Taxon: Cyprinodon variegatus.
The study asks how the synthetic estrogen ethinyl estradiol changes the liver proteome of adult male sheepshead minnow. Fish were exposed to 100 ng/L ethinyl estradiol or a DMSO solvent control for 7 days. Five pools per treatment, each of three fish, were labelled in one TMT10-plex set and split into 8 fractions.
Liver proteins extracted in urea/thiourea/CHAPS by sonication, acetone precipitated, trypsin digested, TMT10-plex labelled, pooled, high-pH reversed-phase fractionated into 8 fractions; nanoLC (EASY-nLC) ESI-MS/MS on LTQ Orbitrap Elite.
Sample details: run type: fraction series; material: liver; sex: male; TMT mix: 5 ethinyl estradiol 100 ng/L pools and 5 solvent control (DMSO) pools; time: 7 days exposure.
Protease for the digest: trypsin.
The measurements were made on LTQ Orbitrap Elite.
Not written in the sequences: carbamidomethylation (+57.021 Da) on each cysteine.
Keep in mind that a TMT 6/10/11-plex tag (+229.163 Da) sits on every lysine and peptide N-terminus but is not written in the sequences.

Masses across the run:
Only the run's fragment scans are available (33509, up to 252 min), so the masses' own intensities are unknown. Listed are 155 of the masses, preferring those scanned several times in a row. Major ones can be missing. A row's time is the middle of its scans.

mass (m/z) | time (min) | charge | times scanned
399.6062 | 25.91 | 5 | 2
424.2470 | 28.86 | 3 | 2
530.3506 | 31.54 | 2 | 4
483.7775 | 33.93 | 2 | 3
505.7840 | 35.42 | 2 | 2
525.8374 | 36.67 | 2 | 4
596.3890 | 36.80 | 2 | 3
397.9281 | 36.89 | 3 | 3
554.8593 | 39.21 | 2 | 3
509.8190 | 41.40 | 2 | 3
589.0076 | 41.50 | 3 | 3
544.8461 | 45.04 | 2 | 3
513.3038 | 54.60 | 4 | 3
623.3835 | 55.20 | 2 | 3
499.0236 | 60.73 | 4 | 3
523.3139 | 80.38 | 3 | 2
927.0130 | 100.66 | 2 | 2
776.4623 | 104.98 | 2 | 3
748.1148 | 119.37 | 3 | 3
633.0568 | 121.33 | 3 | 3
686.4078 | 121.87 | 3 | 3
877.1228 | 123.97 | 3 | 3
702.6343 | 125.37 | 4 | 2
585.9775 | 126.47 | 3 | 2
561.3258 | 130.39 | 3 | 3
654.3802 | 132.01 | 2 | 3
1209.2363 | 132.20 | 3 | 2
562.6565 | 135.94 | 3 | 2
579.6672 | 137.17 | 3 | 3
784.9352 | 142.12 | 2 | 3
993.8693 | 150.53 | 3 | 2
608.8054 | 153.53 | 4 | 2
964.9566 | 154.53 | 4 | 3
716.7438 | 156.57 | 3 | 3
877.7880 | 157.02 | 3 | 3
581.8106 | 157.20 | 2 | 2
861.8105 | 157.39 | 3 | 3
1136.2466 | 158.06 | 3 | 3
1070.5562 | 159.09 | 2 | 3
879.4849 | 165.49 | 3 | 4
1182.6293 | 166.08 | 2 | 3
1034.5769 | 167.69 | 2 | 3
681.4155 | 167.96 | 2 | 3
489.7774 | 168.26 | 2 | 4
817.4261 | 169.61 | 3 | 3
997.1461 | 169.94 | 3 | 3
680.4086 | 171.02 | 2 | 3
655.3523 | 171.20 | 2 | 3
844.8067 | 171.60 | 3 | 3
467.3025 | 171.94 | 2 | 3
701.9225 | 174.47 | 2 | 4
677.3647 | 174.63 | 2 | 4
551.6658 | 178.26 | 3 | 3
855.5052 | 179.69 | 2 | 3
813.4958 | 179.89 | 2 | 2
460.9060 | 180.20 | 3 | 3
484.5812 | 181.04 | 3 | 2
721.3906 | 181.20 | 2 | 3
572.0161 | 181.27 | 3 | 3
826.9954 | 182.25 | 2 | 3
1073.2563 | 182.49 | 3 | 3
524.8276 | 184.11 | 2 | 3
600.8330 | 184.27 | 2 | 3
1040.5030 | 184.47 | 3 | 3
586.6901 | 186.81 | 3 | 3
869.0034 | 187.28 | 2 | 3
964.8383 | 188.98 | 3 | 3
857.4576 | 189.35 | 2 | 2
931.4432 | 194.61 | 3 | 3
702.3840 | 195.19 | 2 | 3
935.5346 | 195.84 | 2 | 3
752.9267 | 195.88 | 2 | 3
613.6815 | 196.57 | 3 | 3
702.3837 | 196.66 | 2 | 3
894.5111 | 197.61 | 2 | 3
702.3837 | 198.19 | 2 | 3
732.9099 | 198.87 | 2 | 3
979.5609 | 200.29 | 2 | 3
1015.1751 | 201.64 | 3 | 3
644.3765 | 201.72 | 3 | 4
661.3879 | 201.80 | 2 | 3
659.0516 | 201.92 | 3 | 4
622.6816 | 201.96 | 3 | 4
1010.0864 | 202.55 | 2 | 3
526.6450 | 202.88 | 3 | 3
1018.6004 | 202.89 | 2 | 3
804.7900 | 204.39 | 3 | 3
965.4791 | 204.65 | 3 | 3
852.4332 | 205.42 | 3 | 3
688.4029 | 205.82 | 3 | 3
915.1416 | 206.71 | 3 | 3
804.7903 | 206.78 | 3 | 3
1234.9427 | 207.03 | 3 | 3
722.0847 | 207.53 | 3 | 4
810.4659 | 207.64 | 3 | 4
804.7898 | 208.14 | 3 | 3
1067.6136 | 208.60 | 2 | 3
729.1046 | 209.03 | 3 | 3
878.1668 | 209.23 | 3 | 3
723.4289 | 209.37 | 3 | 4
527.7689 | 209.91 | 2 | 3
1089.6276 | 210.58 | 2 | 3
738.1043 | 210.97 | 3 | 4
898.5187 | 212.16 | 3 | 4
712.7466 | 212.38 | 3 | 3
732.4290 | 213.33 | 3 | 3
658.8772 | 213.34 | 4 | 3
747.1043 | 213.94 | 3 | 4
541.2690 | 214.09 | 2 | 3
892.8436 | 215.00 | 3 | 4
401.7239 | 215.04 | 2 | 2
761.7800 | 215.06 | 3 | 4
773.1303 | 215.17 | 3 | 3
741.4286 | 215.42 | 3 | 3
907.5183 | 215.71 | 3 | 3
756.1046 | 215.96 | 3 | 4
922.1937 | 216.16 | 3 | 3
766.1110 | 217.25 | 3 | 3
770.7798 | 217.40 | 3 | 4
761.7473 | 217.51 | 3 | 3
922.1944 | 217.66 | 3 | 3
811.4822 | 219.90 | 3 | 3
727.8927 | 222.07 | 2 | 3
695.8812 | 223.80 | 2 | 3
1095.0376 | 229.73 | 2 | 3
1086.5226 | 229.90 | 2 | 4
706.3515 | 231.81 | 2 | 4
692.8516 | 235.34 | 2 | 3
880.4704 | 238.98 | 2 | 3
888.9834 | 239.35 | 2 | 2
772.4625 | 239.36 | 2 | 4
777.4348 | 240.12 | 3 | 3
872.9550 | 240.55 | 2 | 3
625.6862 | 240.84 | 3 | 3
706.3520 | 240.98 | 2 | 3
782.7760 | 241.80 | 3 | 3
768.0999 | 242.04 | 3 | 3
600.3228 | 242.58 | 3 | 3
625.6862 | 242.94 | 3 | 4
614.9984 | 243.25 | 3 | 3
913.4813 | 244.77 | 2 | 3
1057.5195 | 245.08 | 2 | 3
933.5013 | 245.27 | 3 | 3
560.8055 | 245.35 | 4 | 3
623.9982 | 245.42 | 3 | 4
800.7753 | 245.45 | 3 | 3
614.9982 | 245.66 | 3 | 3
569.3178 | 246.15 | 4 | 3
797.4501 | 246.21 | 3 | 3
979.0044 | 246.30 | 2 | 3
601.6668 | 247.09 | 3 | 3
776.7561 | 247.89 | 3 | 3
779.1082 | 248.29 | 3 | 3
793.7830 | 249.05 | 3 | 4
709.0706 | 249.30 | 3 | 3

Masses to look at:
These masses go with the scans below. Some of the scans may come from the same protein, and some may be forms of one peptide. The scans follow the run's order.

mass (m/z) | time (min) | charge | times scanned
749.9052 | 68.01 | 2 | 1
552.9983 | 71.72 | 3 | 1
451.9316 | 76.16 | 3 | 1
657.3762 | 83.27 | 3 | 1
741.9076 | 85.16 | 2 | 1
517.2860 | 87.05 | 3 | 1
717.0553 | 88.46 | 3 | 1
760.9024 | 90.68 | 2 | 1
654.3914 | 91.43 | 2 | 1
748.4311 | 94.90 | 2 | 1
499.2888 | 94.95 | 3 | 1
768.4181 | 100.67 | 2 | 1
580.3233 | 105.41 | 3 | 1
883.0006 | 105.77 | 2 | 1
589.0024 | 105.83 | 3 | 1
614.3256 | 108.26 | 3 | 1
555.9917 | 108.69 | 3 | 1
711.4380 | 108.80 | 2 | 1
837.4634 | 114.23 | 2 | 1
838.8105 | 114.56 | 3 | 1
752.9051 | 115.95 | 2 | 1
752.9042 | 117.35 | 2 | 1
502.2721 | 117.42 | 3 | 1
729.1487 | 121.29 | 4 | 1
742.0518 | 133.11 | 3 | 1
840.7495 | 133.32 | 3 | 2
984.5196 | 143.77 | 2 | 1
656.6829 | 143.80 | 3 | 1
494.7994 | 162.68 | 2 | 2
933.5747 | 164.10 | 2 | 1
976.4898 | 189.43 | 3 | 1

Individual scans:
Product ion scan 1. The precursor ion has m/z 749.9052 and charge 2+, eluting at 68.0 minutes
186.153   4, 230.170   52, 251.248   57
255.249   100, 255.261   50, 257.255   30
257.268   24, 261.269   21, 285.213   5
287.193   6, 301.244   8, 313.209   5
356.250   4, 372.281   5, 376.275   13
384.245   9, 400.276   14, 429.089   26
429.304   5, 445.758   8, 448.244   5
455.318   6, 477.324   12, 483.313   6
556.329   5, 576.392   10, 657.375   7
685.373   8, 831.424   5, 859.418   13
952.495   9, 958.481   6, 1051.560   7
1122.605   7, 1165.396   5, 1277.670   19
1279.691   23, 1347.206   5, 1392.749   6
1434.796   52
Peak labels:
y1+ +K 376.28
y2+ +T 477.32
y3+ +V 576.39
y6+ +CSE 952.50
y7+ +V 1051.56
y8+ +A 1122.61
b2+ +M(+15.99)A 448.24
b2-CH4SO+ 384.25
b3-CH4SO+ 483.31
b6-CH4SO+ 859.42
whole tag 230.17
Proposed sequence: M(+15.99)AVCSEVTK 0.90
From: Acyl-CoA thioesterase 19 (A0A3Q2GG48)

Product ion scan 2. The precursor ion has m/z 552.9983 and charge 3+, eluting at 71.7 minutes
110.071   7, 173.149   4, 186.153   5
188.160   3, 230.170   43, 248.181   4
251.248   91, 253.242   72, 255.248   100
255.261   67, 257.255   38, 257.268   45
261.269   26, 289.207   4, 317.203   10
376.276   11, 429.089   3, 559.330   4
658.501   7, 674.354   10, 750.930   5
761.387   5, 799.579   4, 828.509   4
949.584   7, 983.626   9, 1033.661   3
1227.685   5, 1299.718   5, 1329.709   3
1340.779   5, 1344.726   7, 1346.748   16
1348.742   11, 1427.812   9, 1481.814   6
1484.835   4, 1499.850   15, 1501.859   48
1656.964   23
Peak labels:
y1+ +K 376.28
y4+ +SYK 983.63
y6+ +ED 1227.69
y7+ +I 1340.78
b1+ +S 317.20
b3+ +IE 559.33
b4+ +D 674.35
b5+ +S 761.39
a1+ 289.21
whole tag 230.17
Proposed sequence: SIEDSYKK 0.90
From: NADH dehydrogenase [ubiquinone] 1 alpha subcomplex subunit 10, mitochondrial (A0A3Q2E5M2)

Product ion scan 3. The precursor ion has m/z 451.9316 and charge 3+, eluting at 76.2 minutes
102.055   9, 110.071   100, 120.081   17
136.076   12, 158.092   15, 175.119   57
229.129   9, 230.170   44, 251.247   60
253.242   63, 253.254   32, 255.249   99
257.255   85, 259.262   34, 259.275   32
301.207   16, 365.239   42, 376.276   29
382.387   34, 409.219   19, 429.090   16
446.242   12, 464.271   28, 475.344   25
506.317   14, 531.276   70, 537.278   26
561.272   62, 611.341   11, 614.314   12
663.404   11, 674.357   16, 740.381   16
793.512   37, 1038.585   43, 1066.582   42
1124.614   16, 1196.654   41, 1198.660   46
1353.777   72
Peak labels:
y1+ +R 175.12
y7+ 793.51
b3+ +SDE 561.27
b4+ +L 674.36
b8+ 1066.58
y1-NH3+ 158.09
y6-NH3+ 663.40
a8+ 1038.59
p+ 1353.78
E immonium 102.06
H immonium 110.07
whole tag 230.17
Proposed sequence: SDELHAALLR 0.55
From: DUF4614 domain-containing protein (A0A3Q2CG64), if the peptide is right

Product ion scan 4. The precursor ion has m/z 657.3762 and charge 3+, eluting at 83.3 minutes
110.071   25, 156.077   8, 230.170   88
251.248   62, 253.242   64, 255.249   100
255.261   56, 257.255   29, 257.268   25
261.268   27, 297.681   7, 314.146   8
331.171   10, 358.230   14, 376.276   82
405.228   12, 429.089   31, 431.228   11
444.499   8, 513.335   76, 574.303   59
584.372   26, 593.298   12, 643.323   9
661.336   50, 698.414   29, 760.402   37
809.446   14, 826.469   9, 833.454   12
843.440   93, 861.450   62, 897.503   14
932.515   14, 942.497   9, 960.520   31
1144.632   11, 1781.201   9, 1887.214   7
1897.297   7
Peak labels:
y1+ +K 376.28
y2+ +H 513.34
y3+ +A 584.37
y4+ +N 698.41
y5+ +Q 826.47
y6+ +A 897.50
b1+ +Q 358.23
b3+ +TN(+0.98) 574.30
b4+ +S 661.34
b5+ +V 760.40
b6+ +T 861.45
b7+ +V 960.52
b9+ +LA 1144.63
y5-NH3+ 809.45
y5-NH3++ 405.23
b4-H2O+ 643.32
b6-H2O+ 843.44
a6+ 833.45
internal AQN 314.15
H immonium 110.07
whole tag 230.17
Proposed sequence: QTN(+0.98)SVTVLAQNAHK 0.98
From: protein-glutamine gamma-glutamyltransferase (A0A3Q2CZ39)

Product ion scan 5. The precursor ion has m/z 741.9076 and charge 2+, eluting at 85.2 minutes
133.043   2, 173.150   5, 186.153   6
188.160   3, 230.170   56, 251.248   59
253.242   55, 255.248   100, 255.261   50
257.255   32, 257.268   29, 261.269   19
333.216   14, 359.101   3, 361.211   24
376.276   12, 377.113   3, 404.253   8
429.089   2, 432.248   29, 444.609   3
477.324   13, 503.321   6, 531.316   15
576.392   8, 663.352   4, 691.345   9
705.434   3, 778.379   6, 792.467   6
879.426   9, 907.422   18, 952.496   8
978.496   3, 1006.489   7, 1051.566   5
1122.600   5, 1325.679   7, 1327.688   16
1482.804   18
Relative to scan 1, the neutral mass is about 16.00 Da lighter. The peaks in common include that scan's y1+, y2+, y3+, y6+, y7+ and y8+. Moved by the same mass: scan 1's b2+ to 432.25.
Peak labels:
y1+ +K 376.28
y2+ +T 477.32
y3+ +V 576.39
y4+ +E 705.43
y5+ +S 792.47
y6+ +C 952.50
y7+ +V 1051.57
y8+ +A 1122.60
b1+ +M 361.21
b2+ +A 432.25
b3+ +V 531.32
b4+ +C 691.35
b5+ +S 778.38
b6+ +E 907.42
b7+ +V 1006.49
a1+ 333.22
a2+ 404.25
a3+ 503.32
a4+ 663.35
a6+ 879.43
a7+ 978.50
p+ 1482.80
internal CSE-H2O 359.10
internal CSE 377.11
C(cam) immonium 133.04
whole tag 230.17
Proposed sequence: MAVCSEVTK 0.99
From: Acyl-CoA thioesterase 19 (A0A3Q2GG48)

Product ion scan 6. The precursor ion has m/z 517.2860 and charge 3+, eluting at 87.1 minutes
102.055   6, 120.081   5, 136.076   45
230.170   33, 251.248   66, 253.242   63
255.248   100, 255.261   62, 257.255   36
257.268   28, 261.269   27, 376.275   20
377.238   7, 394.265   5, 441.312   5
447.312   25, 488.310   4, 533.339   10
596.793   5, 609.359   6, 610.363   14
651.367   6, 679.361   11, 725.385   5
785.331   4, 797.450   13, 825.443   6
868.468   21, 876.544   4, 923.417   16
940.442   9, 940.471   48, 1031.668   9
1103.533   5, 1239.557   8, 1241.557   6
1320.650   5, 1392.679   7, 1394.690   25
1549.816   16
Peak labels:
y1+ +K 376.28
y2+ +A 447.31
b1+ +F 377.24
b2+ +R 533.34
b4+ +YE 825.44
b5+ +D 940.47
b6+ +Y 1103.53
a4+ 797.45
E immonium 102.06
F immonium 120.08
Y immonium 136.08
whole tag 230.17
Proposed sequence: FRYEDYAK 0.99
From: protein-glutamine gamma-glutamyltransferase (A0A3Q2CZ39)

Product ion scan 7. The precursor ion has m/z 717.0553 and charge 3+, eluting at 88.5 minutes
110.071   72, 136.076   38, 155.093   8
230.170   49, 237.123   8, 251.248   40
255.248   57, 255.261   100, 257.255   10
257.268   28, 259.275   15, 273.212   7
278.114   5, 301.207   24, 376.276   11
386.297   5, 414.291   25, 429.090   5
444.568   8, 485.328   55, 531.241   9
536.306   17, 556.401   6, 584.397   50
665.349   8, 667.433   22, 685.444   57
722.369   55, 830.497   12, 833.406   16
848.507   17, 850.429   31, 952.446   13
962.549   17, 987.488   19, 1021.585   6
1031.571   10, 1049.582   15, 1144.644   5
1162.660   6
Peak labels:
y1+ +K 376.28
y2+ +C 536.31
y3+ +E 665.35
y4+ +G 722.37
y5+ +Q 850.43
y6+ +H 987.49
b1+ +A 301.21
b2+ +I 414.29
b3+ +A 485.33
b4+ +V 584.40
b5+ +T 685.44
b6+ +Y 848.51
b7+ +N 962.55
b8+ +S 1049.58
b9+ +L 1162.66
y5-NH3+ 833.41
b5-H2O+ 667.43
b6-H2O+ 830.50
b8-H2O+ 1031.57
a1+ 273.21
a2+ 386.30
a4+ 556.40
a8+ 1021.59
internal YN 278.11
H immonium 110.07
Y immonium 136.08
whole tag 230.17
Proposed sequence: AIAVTYNSLHQGECK 0.99
From: protein-glutamine gamma-glutamyltransferase (A0A3Q2CZ39)

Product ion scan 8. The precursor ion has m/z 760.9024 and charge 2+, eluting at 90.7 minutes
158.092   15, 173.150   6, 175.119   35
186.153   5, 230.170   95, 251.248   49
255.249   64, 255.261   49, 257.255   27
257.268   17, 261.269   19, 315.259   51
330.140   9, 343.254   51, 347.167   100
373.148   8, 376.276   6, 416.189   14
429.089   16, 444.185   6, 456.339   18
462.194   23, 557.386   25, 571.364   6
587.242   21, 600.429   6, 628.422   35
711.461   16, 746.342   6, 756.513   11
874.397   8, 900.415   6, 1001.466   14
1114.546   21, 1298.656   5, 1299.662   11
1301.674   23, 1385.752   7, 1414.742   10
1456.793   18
Peak labels:
y1+ +R 175.12
y3+ +GD 347.17
y4+ +N(+0.98) 462.19
y7+ +VNA 746.34
b1+ +I 343.25
b2+ +I 456.34
b3+ +T 557.39
b4+ +A 628.42
y1-NH3+ 158.09
y3-NH3+ 330.14
y4-H2O+ 444.19
y9-CH4SO+ 900.42
y10-CH4SO+ 1001.47
y11-CH4SO+ 1114.55
b5-CH4SO+ 711.46
a1+ 315.26
a4+ 600.43
whole tag 230.17
Proposed sequence: IITAM(+15.99)VNAN(+0.98)GDR 0.99
From: protein-glutamine gamma-glutamyltransferase (A0A3Q2CZ39)

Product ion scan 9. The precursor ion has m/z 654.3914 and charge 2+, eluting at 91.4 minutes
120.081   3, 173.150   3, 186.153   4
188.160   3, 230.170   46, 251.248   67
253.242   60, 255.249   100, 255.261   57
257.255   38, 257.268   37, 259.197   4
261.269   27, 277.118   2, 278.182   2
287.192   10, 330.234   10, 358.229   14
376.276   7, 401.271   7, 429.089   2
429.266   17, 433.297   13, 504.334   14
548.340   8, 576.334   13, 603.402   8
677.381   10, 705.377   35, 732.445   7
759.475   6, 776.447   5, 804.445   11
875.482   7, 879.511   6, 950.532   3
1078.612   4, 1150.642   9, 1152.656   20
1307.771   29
Peak labels:
y1+ +K 376.28
y2+ +G 433.30
y3+ +A 504.33
y4+ +V 603.40
y5+ +E 732.45
y6+ +F 879.51
b1+ +G 287.19
b2+ +A 358.23
b3+ +A 429.27
b4+ +F 576.33
b5+ +E 705.38
b6+ +V 804.45
b7+ +A 875.48
a1+ 259.20
a2+ 330.23
a3+ 401.27
a4+ 548.34
a5+ 677.38
a6+ 776.45
p+ 1307.77
F immonium 120.08
whole tag 230.17
Proposed sequence: GAAFEVAGK 0.99
From: Aminoacyl tRNA synthetase complex interacting multifunctional protein 1a (A0A3Q2FDV9)

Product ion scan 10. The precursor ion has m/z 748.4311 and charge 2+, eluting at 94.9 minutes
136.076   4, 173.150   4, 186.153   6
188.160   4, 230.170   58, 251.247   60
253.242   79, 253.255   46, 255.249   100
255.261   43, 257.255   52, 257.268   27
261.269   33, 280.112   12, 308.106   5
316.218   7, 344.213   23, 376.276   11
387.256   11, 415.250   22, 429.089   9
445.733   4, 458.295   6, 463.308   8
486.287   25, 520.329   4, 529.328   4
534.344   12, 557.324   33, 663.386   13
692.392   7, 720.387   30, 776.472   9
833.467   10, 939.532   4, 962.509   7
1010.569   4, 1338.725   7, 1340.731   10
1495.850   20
Peak labels:
y1+ +K 376.28
y2+ +S 463.31
y3+ +A 534.34
y4+ +E 663.39
y5+ +I 776.47
y6+ +Y 939.53
y7+ +A 1010.57
b1+ +N 344.21
b2+ +A 415.25
b3+ +A 486.29
b4+ +A 557.32
b5+ +Y 720.39
b6+ +I 833.47
b7+ +E 962.51
a1+ 316.22
a2+ 387.26
a3+ 458.30
a4+ 529.33
a5+ 692.39
p+ 1495.85
Y immonium 136.08
whole tag 230.17
Proposed sequence: NAAAYIEASK 0.99
From: ATP synthase subunit d, mitochondrial (A0A3Q2EHS2)

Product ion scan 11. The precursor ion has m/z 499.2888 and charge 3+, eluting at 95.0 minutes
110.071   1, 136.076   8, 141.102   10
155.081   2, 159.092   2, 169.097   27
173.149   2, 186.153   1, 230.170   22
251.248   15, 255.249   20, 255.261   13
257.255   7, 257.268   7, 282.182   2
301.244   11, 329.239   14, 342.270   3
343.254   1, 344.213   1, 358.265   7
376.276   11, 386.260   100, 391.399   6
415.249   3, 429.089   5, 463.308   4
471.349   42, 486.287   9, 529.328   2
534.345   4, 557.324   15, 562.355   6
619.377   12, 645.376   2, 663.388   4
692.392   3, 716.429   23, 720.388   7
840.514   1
Same neutral mass as scan 10, in a different charge state and at about the same time. Shared peaks include scan 10's b2+, b3+, b4+, b5+, y1+, y2+, y3+ and y4+.
Peak labels:
y1+ +K 376.28
y2+ +S 463.31
y3+ +A 534.35
y4+ +E 663.39
b1+ +N 344.21
b2+ +A 415.25
b3+ +A 486.29
b4+ +A 557.32
b5+ +Y 720.39
y1-H2O+ 358.27
y4-H2O+ 645.38
a4+ 529.33
a5+ 692.39
Y immonium 136.08
whole tag 230.17
Proposed sequence: NAAAYIEASK 0.99
From: ATP synthase subunit d, mitochondrial (A0A3Q2EHS2)

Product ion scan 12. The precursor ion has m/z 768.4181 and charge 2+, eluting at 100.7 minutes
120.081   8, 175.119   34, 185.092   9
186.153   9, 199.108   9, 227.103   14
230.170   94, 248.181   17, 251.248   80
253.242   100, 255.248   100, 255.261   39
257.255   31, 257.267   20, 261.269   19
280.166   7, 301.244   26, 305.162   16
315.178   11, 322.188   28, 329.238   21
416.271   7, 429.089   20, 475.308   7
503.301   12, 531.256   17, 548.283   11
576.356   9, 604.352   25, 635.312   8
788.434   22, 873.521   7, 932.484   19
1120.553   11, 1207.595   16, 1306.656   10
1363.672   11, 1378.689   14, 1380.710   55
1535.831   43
Peak labels:
y1+ +R 175.12
y2+ +F 322.19
y4+ +PE 548.28
y5+ +S 635.31
y8+ +PSL 932.48
y10+ +ST 1120.55
y11+ +S 1207.60
b1+ +V 329.24
b2+ +S 416.27
b3+ +S 503.30
b4+ +T 604.35
b6+ +PS 788.43
y2-NH3+ 305.16
y4-NH3+ 531.26
a1+ 301.24
a3+ 475.31
a4+ 576.36
p+ 1535.83
F immonium 120.08
whole tag 230.17
Proposed sequence: VSSTPSLSPEFR 0.99
From: Perforin-1-like (A0A3Q2E3W9)

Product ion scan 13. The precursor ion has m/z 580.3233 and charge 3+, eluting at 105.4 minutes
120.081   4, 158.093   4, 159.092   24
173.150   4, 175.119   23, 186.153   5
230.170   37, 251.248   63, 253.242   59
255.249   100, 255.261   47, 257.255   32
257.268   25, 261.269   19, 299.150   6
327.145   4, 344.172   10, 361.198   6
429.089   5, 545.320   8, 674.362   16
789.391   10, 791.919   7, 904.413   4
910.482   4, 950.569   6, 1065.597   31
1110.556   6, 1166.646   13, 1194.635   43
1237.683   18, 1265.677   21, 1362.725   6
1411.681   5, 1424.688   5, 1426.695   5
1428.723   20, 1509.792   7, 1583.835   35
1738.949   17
Peak labels:
y1+ +R 175.12
y2+ +W 361.20
y4+ +AI 545.32
y5+ +E 674.36
y6+ +D 789.39
y7+ +D 904.41
y9+ +TK 1362.73
b4+ 950.57
b5+ +D 1065.60
b6+ +E 1194.64
b7+ +A 1265.68
y1-NH3+ 158.09
y2-NH3+ 344.17
a6+ 1166.65
a7+ 1237.68
p+ 1738.95
F immonium 120.08
W immonium 159.09
whole tag 230.17
Proposed sequence: FTKDDEAIWR 0.99
From: Acyl-CoA thioesterase 19 (A0A3Q2GG48)

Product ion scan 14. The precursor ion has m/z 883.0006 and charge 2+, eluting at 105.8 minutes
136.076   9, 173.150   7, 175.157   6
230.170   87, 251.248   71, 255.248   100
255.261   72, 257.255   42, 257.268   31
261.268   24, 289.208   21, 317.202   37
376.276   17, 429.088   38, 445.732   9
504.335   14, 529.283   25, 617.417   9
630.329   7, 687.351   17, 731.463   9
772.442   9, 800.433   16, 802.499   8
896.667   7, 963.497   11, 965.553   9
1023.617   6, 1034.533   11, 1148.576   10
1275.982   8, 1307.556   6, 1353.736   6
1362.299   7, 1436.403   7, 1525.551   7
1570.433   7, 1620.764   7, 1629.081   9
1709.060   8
Peak labels:
y1+ +K 376.28
y2+ +Q 504.34
y3+ +L 617.42
y4+ +N 731.46
y5+ +A 802.50
y6+ +Y 965.55
b1+ +S 317.20
b3+ +PD 529.28
b4+ +T 630.33
b5+ +G 687.35
b6+ +L 800.43
b7+ +Y 963.50
b8+ +A 1034.53
b9+ +N 1148.58
a1+ 289.21
a6+ 772.44
Y immonium 136.08
whole tag 230.17
Proposed sequence: SPDTGLYANLQK 0.99
From: NAD-dependent protein deacetylase (A0A3Q2CTF2)

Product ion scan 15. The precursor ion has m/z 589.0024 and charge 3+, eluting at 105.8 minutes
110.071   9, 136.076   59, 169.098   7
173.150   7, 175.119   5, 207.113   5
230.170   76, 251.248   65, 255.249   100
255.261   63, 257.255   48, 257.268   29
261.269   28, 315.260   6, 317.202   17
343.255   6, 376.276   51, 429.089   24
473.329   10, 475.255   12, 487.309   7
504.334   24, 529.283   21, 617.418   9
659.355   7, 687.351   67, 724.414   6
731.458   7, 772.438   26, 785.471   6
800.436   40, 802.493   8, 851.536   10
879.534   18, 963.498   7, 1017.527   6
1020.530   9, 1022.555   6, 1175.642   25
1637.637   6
Same neutral mass as scan 14, in a different charge state and at about the same time. Shared peaks include that scan's b5+, b6+, b7+, y1+, y2+, y3+, y4+ and y5+.
Peak labels:
y1+ +K 376.28
y2+ +Q 504.33
y3+ +L 617.42
y4+ +N 731.46
y5+ +A 802.49
b1+ +S 317.20
b3+ +PD 529.28
b5+ +TG 687.35
b6+ +L 800.44
b7+ +Y 963.50
y2-NH3+ 487.31
y5-NH3+ 785.47
a5+ 659.36
a6+ 772.44
Y immonium 136.08
whole tag 230.17
Proposed sequence: SPDTGLYANLQK 0.99
From: NAD-dependent protein deacetylase (A0A3Q2CTF2)

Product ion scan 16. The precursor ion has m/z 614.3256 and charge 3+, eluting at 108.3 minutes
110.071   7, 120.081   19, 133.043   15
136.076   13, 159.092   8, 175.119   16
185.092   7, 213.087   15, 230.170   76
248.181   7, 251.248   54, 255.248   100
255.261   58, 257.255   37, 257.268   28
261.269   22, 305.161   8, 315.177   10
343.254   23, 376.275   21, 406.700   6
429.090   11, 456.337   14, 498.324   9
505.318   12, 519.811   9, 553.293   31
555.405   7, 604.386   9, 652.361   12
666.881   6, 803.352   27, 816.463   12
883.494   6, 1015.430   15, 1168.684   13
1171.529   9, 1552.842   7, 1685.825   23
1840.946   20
Peak labels:
y1+ +R 175.12
y6+ 803.35
y8+ +PD 1015.43
y9+ +R 1171.53
b1+ +L 343.25
b2+ +L 456.34
b3+ +V 555.41
b7++ 519.81
y2-NH3+ 305.16
p+ 1840.95
F immonium 120.08
C(cam) immonium 133.04
Y immonium 136.08
whole tag 230.17
Proposed sequence: LLVDRPDGTYCFR 0.99
From: 60S ribosome subunit biogenesis protein NIP7 homolog (A0A3Q2CWC6)

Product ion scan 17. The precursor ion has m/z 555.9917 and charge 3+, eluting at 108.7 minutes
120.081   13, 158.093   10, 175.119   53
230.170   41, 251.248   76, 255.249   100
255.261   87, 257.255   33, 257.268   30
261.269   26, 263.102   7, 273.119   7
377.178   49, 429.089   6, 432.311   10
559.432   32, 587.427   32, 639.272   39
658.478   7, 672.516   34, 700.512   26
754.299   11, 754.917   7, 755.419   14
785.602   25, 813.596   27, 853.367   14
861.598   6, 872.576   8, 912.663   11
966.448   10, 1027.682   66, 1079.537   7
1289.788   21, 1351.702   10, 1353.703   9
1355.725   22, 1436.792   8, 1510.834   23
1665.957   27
Peak labels:
y1+ +R 175.12
y3+ +SD 377.18
y5+ +FD 639.27
y6+ +D 754.30
y7+ +V 853.37
y8+ +L 966.45
y9+ +L 1079.54
b1+ +K 587.43
b2+ +L 700.51
b3+ +L 813.60
b4+ +V 912.66
b5+ +D 1027.68
b7+ +FD 1289.79
y1-NH3+ 158.09
y2-NH3+ 273.12
a1+ 559.43
a2+ 672.52
a3+ 785.60
p+ 1665.96
internal DF 263.10
F immonium 120.08
whole tag 230.17
Proposed sequence: KLLVDFDSDR 0.99
From: protein-glutamine gamma-glutamyltransferase (A0A3Q2CZ39)

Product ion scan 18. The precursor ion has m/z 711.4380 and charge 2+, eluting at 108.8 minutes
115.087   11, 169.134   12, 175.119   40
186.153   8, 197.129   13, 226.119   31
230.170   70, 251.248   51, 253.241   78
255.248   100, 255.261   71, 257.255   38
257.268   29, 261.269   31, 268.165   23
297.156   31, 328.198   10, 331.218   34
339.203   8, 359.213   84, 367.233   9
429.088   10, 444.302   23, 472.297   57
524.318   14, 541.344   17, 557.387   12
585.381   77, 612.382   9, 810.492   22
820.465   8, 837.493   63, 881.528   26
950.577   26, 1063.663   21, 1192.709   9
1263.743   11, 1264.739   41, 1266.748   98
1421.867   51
Peak labels:
y1+ +R 175.12
y5+ 541.34
y6+ +A 612.38
y8+ +PQ 837.49
y9+ +L 950.58
y10+ +I 1063.66
b1+ +E 359.21
b2+ +I 472.30
b3+ +L 585.38
b5+ +PQ 810.49
b6+ +A 881.53
y3-NH3+ 328.20
y5-NH3+ 524.32
y8-NH3+ 820.47
a1+ 331.22
a2+ 444.30
a3+ 557.39
p+ 1421.87
internal APV 268.17
internal PQA 297.16
internal LPQ 339.20
internal PVAV 367.23
whole tag 230.17
Proposed sequence: EILPQAPVAVR 0.99
From: Enoyl CoA hydratase domain containing 2 (A0A3Q2DEJ4)

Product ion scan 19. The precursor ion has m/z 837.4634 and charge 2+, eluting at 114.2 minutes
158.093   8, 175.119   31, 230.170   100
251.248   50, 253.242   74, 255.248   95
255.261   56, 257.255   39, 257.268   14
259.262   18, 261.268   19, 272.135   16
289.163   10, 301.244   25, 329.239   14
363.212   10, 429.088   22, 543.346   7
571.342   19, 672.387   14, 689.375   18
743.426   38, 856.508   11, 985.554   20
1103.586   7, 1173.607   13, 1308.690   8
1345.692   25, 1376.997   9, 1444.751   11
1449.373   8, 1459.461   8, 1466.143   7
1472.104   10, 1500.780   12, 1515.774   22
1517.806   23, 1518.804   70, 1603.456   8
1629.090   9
Peak labels:
y1+ +R 175.12
y2+ +N 289.16
y6+ 689.38
y10+ 1103.59
y13+ +GGQ 1345.69
b1+ +V 329.24
b4+ +GGQ 571.34
b5+ +T 672.39
b6+ +A 743.43
b7+ +L 856.51
b8+ +E 985.55
b10+ +MG 1173.61
y1-NH3+ 158.09
y2-NH3+ 272.14
a1+ 301.24
a4+ 543.35
whole tag 230.17
Proposed sequence: VGGQTALEMGLVNR 0.99
From: Enoyl CoA hydratase domain containing 2 (A0A3Q2DEJ4)

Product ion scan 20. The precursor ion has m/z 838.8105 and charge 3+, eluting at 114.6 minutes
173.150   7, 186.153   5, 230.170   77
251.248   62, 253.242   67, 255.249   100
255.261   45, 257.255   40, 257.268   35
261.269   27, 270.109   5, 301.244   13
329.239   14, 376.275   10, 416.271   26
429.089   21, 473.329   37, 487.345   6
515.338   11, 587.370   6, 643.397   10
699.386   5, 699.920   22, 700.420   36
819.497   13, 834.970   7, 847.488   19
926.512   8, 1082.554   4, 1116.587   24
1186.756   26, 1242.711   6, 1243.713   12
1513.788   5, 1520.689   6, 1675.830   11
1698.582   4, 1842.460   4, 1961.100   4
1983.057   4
Peak labels:
y1+ +K 376.28
y2+ +P 473.33
y3+ +N 587.37
y6+ +KEL 1186.76
y8++ +PD 699.92
b1+ +V 329.24
b2+ +S 416.27
b3+ +V 515.34
b4+ +Q 643.40
b5+ +G 700.42
b6+ +F 847.49
b9+ +PGD 1116.59
y14-NH3+ 1983.06
a1+ 301.24
a3+ 487.35
a6+ 819.50
internal PGD 270.11
internal PDKE 699.39
internal PDKELN 926.51
whole tag 230.17
Proposed sequence: VSVQGFPGDPDKELNPK 0.99
From: Aminoacyl tRNA synthetase complex interacting multifunctional protein 1a (A0A3Q2FDV9)

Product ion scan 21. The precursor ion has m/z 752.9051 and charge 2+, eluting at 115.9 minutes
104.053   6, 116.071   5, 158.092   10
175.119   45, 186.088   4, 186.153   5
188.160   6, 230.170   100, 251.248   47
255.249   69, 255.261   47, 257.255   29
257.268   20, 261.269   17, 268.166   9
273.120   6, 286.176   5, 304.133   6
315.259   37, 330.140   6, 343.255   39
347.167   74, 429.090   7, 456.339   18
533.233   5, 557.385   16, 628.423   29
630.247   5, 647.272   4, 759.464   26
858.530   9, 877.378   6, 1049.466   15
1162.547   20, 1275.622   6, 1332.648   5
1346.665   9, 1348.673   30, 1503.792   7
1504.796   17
Relative to scan 8, the neutral mass is about 15.99 Da lighter. Shared peaks include scan 8's b1+, b2+, b3+, b4+, y1+ and y3+.
Peak labels:
y1+ +R 175.12
y3+ +GD 347.17
y5+ +AN(+0.98) 533.23
y6+ +N 647.27
y8+ +MV 877.38
y10+ +TA 1049.47
y11+ +I 1162.55
b1+ +I 343.26
b2+ +I 456.34
b3+ +T 557.39
b4+ +A 628.42
b5+ +M 759.46
b6+ +V 858.53
y1-NH3+ 158.09
y2-NH3+ 273.12
y3-NH3+ 330.14
y6-NH3+ 630.25
a1+ 315.26
p+ 1504.80
internal NA 186.09
internal ITA-H2O 268.17
internal ITA 286.18
internal TAM 304.13
M immonium 104.05
whole tag 230.17
Proposed sequence: IITAMVNAN(+0.98)GDR 0.99
From: protein-glutamine gamma-glutamyltransferase (A0A3Q2CZ39)

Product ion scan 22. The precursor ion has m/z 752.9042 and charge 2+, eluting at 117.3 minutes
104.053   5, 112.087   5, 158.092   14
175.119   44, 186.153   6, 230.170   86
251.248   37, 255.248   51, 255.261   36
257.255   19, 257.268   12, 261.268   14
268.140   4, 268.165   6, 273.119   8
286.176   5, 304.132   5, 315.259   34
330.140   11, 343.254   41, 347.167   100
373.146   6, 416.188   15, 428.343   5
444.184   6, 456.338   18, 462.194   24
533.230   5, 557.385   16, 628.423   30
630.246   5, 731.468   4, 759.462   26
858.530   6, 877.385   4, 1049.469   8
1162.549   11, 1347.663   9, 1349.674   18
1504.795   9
Same precursor as scan 21. The peaks in common include scan 21's b5+, b6+, y1+, y3+, y5+, y8+, y10+ and y11+.
Peak labels:
y1+ +R 175.12
y3+ +GD 347.17
y4+ +N(+0.98) 462.19
y5+ +A 533.23
y8+ +MVN 877.39
y10+ +TA 1049.47
y11+ +I 1162.55
b1+ +I 343.25
b2+ +I 456.34
b3+ +T 557.39
b4+ +A 628.42
b5+ +M 759.46
b6+ +V 858.53
y1-NH3+ 158.09
y2-NH3+ 273.12
y3-NH3+ 330.14
y4-H2O+ 444.18
y6-NH3+ 630.25
a1+ 315.26
a2+ 428.34
a5+ 731.47
p+ 1504.80
internal ITA-H2O 268.17
internal ITA 286.18
internal TAM 304.13
M immonium 104.05
R-NH3 immonium 112.09
whole tag 230.17
Proposed sequence: IITAMVNAN(+0.98)GDR 0.99
From: protein-glutamine gamma-glutamyltransferase (A0A3Q2CZ39)

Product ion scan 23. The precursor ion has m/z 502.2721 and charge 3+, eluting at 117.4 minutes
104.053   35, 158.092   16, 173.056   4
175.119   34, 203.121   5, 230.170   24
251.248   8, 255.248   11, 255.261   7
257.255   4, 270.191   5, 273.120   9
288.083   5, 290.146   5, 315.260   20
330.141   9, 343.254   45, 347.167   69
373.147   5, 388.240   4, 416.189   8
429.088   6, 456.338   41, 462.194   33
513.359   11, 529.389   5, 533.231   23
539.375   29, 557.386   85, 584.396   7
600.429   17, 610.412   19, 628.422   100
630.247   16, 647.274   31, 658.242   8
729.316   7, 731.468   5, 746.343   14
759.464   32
The same neutral mass as scan 22, in a different charge state and at about the same time. Recurring here: scan 22's b2+, b3+, b4+, b5+, y1+, y3+, y4+ and y5+.
Peak labels:
y1+ +R 175.12
y2+ +D 290.15
y3+ +G 347.17
y4+ +N(+0.98) 462.19
y5+ +A 533.23
y6+ +N 647.27
y7+ +V 746.34
b1+ +I 343.25
b2+ +I 456.34
b3+ +T 557.39
b4+ +A 628.42
b5+ +M 759.46
y1-NH3+ 158.09
y2-NH3+ 273.12
y3-NH3+ 330.14
y6-NH3+ 630.25
y7-NH3+ 729.32
b3-H2O+ 539.38
b4-H2O+ 610.41
a1+ 315.26
a3+ 529.39
a4+ 600.43
a5+ 731.47
internal N(+0.98)G 173.06
internal N(+0.98)GD 288.08
M immonium 104.05
whole tag 230.17
Proposed sequence: IITAMVNAN(+0.98)GDR 0.99
From: protein-glutamine gamma-glutamyltransferase (A0A3Q2CZ39)

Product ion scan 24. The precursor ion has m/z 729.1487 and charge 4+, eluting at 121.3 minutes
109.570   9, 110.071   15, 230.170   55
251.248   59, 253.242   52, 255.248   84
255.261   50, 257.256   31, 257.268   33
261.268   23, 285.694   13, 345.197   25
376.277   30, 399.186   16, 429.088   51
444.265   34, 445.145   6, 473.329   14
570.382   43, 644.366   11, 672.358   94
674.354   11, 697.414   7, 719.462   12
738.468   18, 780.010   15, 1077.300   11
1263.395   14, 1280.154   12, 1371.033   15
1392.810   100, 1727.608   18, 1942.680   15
Peak labels:
y1+ +K 376.28
y2+ +P 473.33
y3+ +P 570.38
y3++ 285.69
y5+ +PA 738.47
b1+ +D 345.20
b2+ +V 444.27
b4+ +PM 672.36
a4+ 644.37
internal PSVD 399.19
whole tag 230.17
Proposed sequence: DVPMPSVDSVTDVCSKPAPPK 0.90
From: Aminoacyl tRNA synthetase complex interacting multifunctional protein 1a (A0A3Q2FDV9)

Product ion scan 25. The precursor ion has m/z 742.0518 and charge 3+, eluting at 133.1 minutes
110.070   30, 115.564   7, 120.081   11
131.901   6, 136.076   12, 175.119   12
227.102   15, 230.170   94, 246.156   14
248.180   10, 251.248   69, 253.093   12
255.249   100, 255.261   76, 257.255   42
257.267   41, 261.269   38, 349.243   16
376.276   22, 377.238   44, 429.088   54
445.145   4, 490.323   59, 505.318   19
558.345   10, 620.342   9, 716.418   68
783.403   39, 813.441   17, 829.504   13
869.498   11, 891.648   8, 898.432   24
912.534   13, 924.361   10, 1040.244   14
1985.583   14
Peak labels:
y1+ +K 376.28
y2+ +E 505.32
y3+ +D 620.34
y4+ +Y 783.40
y5+ +D 898.43
b1+ +F 377.24
b2+ +L 490.32
b4+ +PE 716.42
b5+ +I 829.50
b6-H2O+ 912.53
a1+ 349.24
H immonium 110.07
F immonium 120.08
Y immonium 136.08
whole tag 230.17
Proposed sequence: FLPEITMGAHDYDEK 0.99
From: NADH dehydrogenase [ubiquinone] 1 alpha subcomplex subunit 10, mitochondrial (A0A3Q2E5M2)

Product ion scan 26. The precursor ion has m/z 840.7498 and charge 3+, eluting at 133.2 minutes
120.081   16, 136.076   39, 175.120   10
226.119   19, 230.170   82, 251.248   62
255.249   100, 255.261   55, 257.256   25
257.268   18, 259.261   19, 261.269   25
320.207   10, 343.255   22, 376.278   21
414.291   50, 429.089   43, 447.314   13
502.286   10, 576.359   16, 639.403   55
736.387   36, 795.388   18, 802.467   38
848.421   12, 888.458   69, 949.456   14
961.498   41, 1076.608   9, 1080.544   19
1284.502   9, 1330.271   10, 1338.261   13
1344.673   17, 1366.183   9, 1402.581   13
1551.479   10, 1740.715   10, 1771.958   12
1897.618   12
Peak labels:
y1+ +K 376.28
y2+ +A 447.31
y3+ +E 576.36
y4+ +C 736.39
y6+ +PQ 961.50
b1+ +I 343.26
b2+ +A 414.29
b4+ +PQ 639.40
b5+ +Y 802.47
F immonium 120.08
Y immonium 136.08
whole tag 230.17
Proposed sequence: IAPQYYDMSNFPQCEAK 0.99
From: ATP-dependent RNA helicase DHX15 (A0A3Q2CVB0)

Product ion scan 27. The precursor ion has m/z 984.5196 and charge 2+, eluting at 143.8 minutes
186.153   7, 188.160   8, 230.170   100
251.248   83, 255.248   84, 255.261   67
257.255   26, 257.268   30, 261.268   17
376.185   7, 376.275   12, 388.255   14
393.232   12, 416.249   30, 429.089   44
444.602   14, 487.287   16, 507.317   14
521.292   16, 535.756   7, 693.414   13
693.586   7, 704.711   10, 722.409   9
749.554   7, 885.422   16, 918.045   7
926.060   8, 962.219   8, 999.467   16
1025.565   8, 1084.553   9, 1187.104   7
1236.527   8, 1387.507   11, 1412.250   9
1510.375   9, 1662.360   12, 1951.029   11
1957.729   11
Peak labels:
y1+ +K 376.28
y2+ +M 507.32
y4+ +SV 693.41
b1+ +W 416.25
b2+ +A 487.29
b6+ 885.42
b7+ +N 999.47
a1+ 388.26
whole tag 230.17
Proposed sequence: WAGPEDNIYSVMK 0.99
From: Glucosidase 2 subunit beta (A0A3Q2E7R0)

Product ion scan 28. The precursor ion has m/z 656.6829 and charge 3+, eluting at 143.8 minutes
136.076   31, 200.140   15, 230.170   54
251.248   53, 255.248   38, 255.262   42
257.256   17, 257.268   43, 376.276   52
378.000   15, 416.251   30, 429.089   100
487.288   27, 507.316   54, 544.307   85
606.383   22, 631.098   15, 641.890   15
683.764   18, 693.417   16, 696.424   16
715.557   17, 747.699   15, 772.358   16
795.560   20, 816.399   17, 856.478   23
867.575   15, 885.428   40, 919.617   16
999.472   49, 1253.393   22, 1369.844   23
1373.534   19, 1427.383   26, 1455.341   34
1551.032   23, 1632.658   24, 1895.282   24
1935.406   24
Same neutral mass as scan 27, in a different charge state and at about the same time. The peaks in common include scan 27's b1+, b2+, b6+, b7+, y1+, y2+ and y4+.
Peak labels:
y1+ +K 376.28
y2+ +M 507.32
y3+ +V 606.38
y4+ +S 693.42
y5+ +Y 856.48
b1+ +W 416.25
b2+ +A 487.29
b3+ +G 544.31
b6+ +PED 885.43
b7+ +N 999.47
Y immonium 136.08
whole tag 230.17
Proposed sequence: WAGPEDNIYSVMK 0.99
From: Glucosidase 2 subunit beta (A0A3Q2E7R0)

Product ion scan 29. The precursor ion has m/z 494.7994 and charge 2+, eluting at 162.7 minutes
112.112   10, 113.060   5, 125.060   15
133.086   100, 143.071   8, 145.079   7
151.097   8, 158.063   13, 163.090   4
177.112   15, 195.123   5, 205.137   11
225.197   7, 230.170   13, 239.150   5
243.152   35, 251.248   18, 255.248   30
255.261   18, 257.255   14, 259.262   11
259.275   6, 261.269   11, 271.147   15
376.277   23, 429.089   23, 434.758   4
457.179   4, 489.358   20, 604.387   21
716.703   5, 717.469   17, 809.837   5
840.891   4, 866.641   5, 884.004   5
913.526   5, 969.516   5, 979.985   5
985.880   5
Peak labels: no ion series assigned
Proposed sequence: unidentified

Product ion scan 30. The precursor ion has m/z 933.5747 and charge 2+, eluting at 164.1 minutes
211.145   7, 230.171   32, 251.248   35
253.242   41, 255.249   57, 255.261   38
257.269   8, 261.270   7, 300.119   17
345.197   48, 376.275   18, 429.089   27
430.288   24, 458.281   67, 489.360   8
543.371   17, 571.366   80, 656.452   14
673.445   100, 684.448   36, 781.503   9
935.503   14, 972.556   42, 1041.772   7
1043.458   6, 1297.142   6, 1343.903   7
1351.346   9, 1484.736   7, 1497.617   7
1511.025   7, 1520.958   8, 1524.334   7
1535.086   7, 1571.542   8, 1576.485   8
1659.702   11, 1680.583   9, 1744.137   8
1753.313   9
Peak labels:
y1+ +K 376.28
y2+ +L 489.36
y4+ +PS 673.45
y7+ +PSD 972.56
b1+ +D 345.20
b2+ +L 458.28
b3+ +L 571.37
b4+ +L 684.45
b5+ +P 781.50
a2+ 430.29
a3+ 543.37
a4+ 656.45
internal LP 211.15
internal PSD 300.12
whole tag 230.17
Proposed sequence: DLLLPIPSDPSLK 0.99
From: Acyl-CoA thioesterase 19 (A0A3Q2GG48)

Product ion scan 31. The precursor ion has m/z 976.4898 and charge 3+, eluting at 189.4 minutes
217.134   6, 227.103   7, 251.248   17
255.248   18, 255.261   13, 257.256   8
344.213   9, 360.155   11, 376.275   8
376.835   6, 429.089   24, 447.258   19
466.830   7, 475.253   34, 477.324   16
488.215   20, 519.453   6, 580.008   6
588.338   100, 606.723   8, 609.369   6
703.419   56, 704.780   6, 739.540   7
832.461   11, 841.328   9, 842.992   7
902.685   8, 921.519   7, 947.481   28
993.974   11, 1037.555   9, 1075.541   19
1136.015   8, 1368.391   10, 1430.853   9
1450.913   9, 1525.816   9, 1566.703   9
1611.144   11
Peak labels:
y1+ +K 376.28
y2+ +T 477.32
y4+ +PE 703.42
y6+ +AF 921.52
b1+ +N 344.21
b2+ +M 475.25
b3+ +I 588.34
b5+ +PF 832.46
b6+ +D 947.48
b7+ +Q 1075.54
a2+ 447.26
internal PE 227.10
internal PFD 360.16
internal PFDQ 488.22
Proposed sequence: NMIPFDQMTIEDLNDAFPETK 0.99
From: ATP synthase subunit d, mitochondrial (A0A3Q2EHS2)

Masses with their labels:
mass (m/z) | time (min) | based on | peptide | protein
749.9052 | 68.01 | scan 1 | M(+15.99)AVCSEVTK | Acyl-CoA thioesterase 19 (A0A3Q2GG48)
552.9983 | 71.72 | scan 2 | SIEDSYKK | NADH dehydrogenase [ubiquinone] 1 alpha subcomplex subunit 10, mitochondrial (A0A3Q2E5M2)
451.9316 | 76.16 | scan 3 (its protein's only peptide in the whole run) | SDELHAALLR (uncertain) | DUF4614 domain-containing protein (A0A3Q2CG64), if the peptide is right (rests on one peptide)
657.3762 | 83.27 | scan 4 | QTN(+0.98)SVTVLAQNAHK | protein-glutamine gamma-glutamyltransferase (A0A3Q2CZ39)
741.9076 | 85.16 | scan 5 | MAVCSEVTK | Acyl-CoA thioesterase 19 (A0A3Q2GG48)
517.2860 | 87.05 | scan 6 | FRYEDYAK | protein-glutamine gamma-glutamyltransferase (A0A3Q2CZ39)
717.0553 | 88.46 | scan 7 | AIAVTYNSLHQGECK | protein-glutamine gamma-glutamyltransferase (A0A3Q2CZ39)
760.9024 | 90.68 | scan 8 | IITAM(+15.99)VNAN(+0.98)GDR | protein-glutamine gamma-glutamyltransferase (A0A3Q2CZ39)
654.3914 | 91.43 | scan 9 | GAAFEVAGK | Aminoacyl tRNA synthetase complex interacting multifunctional protein 1a (A0A3Q2FDV9)
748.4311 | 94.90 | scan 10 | NAAAYIEASK | ATP synthase subunit d, mitochondrial (A0A3Q2EHS2)
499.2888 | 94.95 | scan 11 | NAAAYIEASK | ATP synthase subunit d, mitochondrial (A0A3Q2EHS2)
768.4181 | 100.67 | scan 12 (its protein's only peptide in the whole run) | VSSTPSLSPEFR | Perforin-1-like (A0A3Q2E3W9) (rests on one peptide)
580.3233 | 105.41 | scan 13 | FTKDDEAIWR | Acyl-CoA thioesterase 19 (A0A3Q2GG48)
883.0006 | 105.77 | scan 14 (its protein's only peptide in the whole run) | SPDTGLYANLQK | NAD-dependent protein deacetylase (A0A3Q2CTF2) (rests on one peptide)
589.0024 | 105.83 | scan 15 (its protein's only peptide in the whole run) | SPDTGLYANLQK | NAD-dependent protein deacetylase (A0A3Q2CTF2) (rests on one peptide)
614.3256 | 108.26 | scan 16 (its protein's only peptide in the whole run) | LLVDRPDGTYCFR | 60S ribosome subunit biogenesis protein NIP7 homolog (A0A3Q2CWC6) (rests on one peptide)
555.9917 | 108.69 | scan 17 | KLLVDFDSDR | protein-glutamine gamma-glutamyltransferase (A0A3Q2CZ39)
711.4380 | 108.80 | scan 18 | EILPQAPVAVR | Enoyl CoA hydratase domain containing 2 (A0A3Q2DEJ4)
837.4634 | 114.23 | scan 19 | VGGQTALEMGLVNR | Enoyl CoA hydratase domain containing 2 (A0A3Q2DEJ4)
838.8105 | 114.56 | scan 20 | VSVQGFPGDPDKELNPK | Aminoacyl tRNA synthetase complex interacting multifunctional protein 1a (A0A3Q2FDV9)
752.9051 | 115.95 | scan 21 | IITAMVNAN(+0.98)GDR | protein-glutamine gamma-glutamyltransferase (A0A3Q2CZ39)
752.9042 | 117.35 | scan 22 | IITAMVNAN(+0.98)GDR | protein-glutamine gamma-glutamyltransferase (A0A3Q2CZ39)
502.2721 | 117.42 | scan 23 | IITAMVNAN(+0.98)GDR | protein-glutamine gamma-glutamyltransferase (A0A3Q2CZ39)
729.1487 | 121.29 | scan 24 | DVPMPSVDSVTDVCSKPAPPK | Aminoacyl tRNA synthetase complex interacting multifunctional protein 1a (A0A3Q2FDV9)
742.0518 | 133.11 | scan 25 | FLPEITMGAHDYDEK | NADH dehydrogenase [ubiquinone] 1 alpha subcomplex subunit 10, mitochondrial (A0A3Q2E5M2)
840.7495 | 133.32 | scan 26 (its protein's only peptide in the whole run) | IAPQYYDMSNFPQCEAK | ATP-dependent RNA helicase DHX15 (A0A3Q2CVB0) (rests on one peptide)
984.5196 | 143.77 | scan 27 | WAGPEDNIYSVMK | Glucosidase 2 subunit beta (A0A3Q2E7R0)
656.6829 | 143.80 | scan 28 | WAGPEDNIYSVMK | Glucosidase 2 subunit beta (A0A3Q2E7R0)
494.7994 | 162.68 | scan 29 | unknown | -
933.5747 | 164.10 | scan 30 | DLLLPIPSDPSLK | Acyl-CoA thioesterase 19 (A0A3Q2GG48)
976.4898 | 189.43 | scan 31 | NMIPFDQMTIEDLNDAFPETK | ATP synthase subunit d, mitochondrial (A0A3Q2EHS2)

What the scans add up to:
- Scans 1, 5, 13 and 30: 3 peptides of Acyl-CoA thioesterase 19 (A0A3Q2GG48). These scans cover residues 188-196 and 231-253 of its 360 residues.
- Scans 2 and 25: 2 peptides of NADH dehydrogenase [ubiquinone] 1 alpha subcomplex subunit 10, mitochondrial (A0A3Q2E5M2). These scans cover residues 236-243 and 313-327 of its 355 residues.
- Scans 4, 6, 7, 8, 17, 21, 22 and 23: 5 peptides of protein-glutamine gamma-glutamyltransferase (A0A3Q2CZ39). These scans cover residues 218-229, 506-520, 522-535, 540-547 and 656-665 of its 692 residues.
- Scans 9, 20 and 24: 3 peptides of Aminoacyl tRNA synthetase complex interacting multifunctional protein 1a (A0A3Q2FDV9). These scans cover residues 85-105, 256-272 and 295-303 of its 317 residues.
- Scans 10, 11 and 31: 2 peptides of ATP synthase subunit d, mitochondrial (A0A3Q2EHS2). These scans cover residues 100-109 and 124-144 of its 161 residues.
- Scans 18 and 19: 2 peptides of Enoyl CoA hydratase domain containing 2 (A0A3Q2DEJ4). These scans cover residues 230-243 and 264-274 of its 326 residues.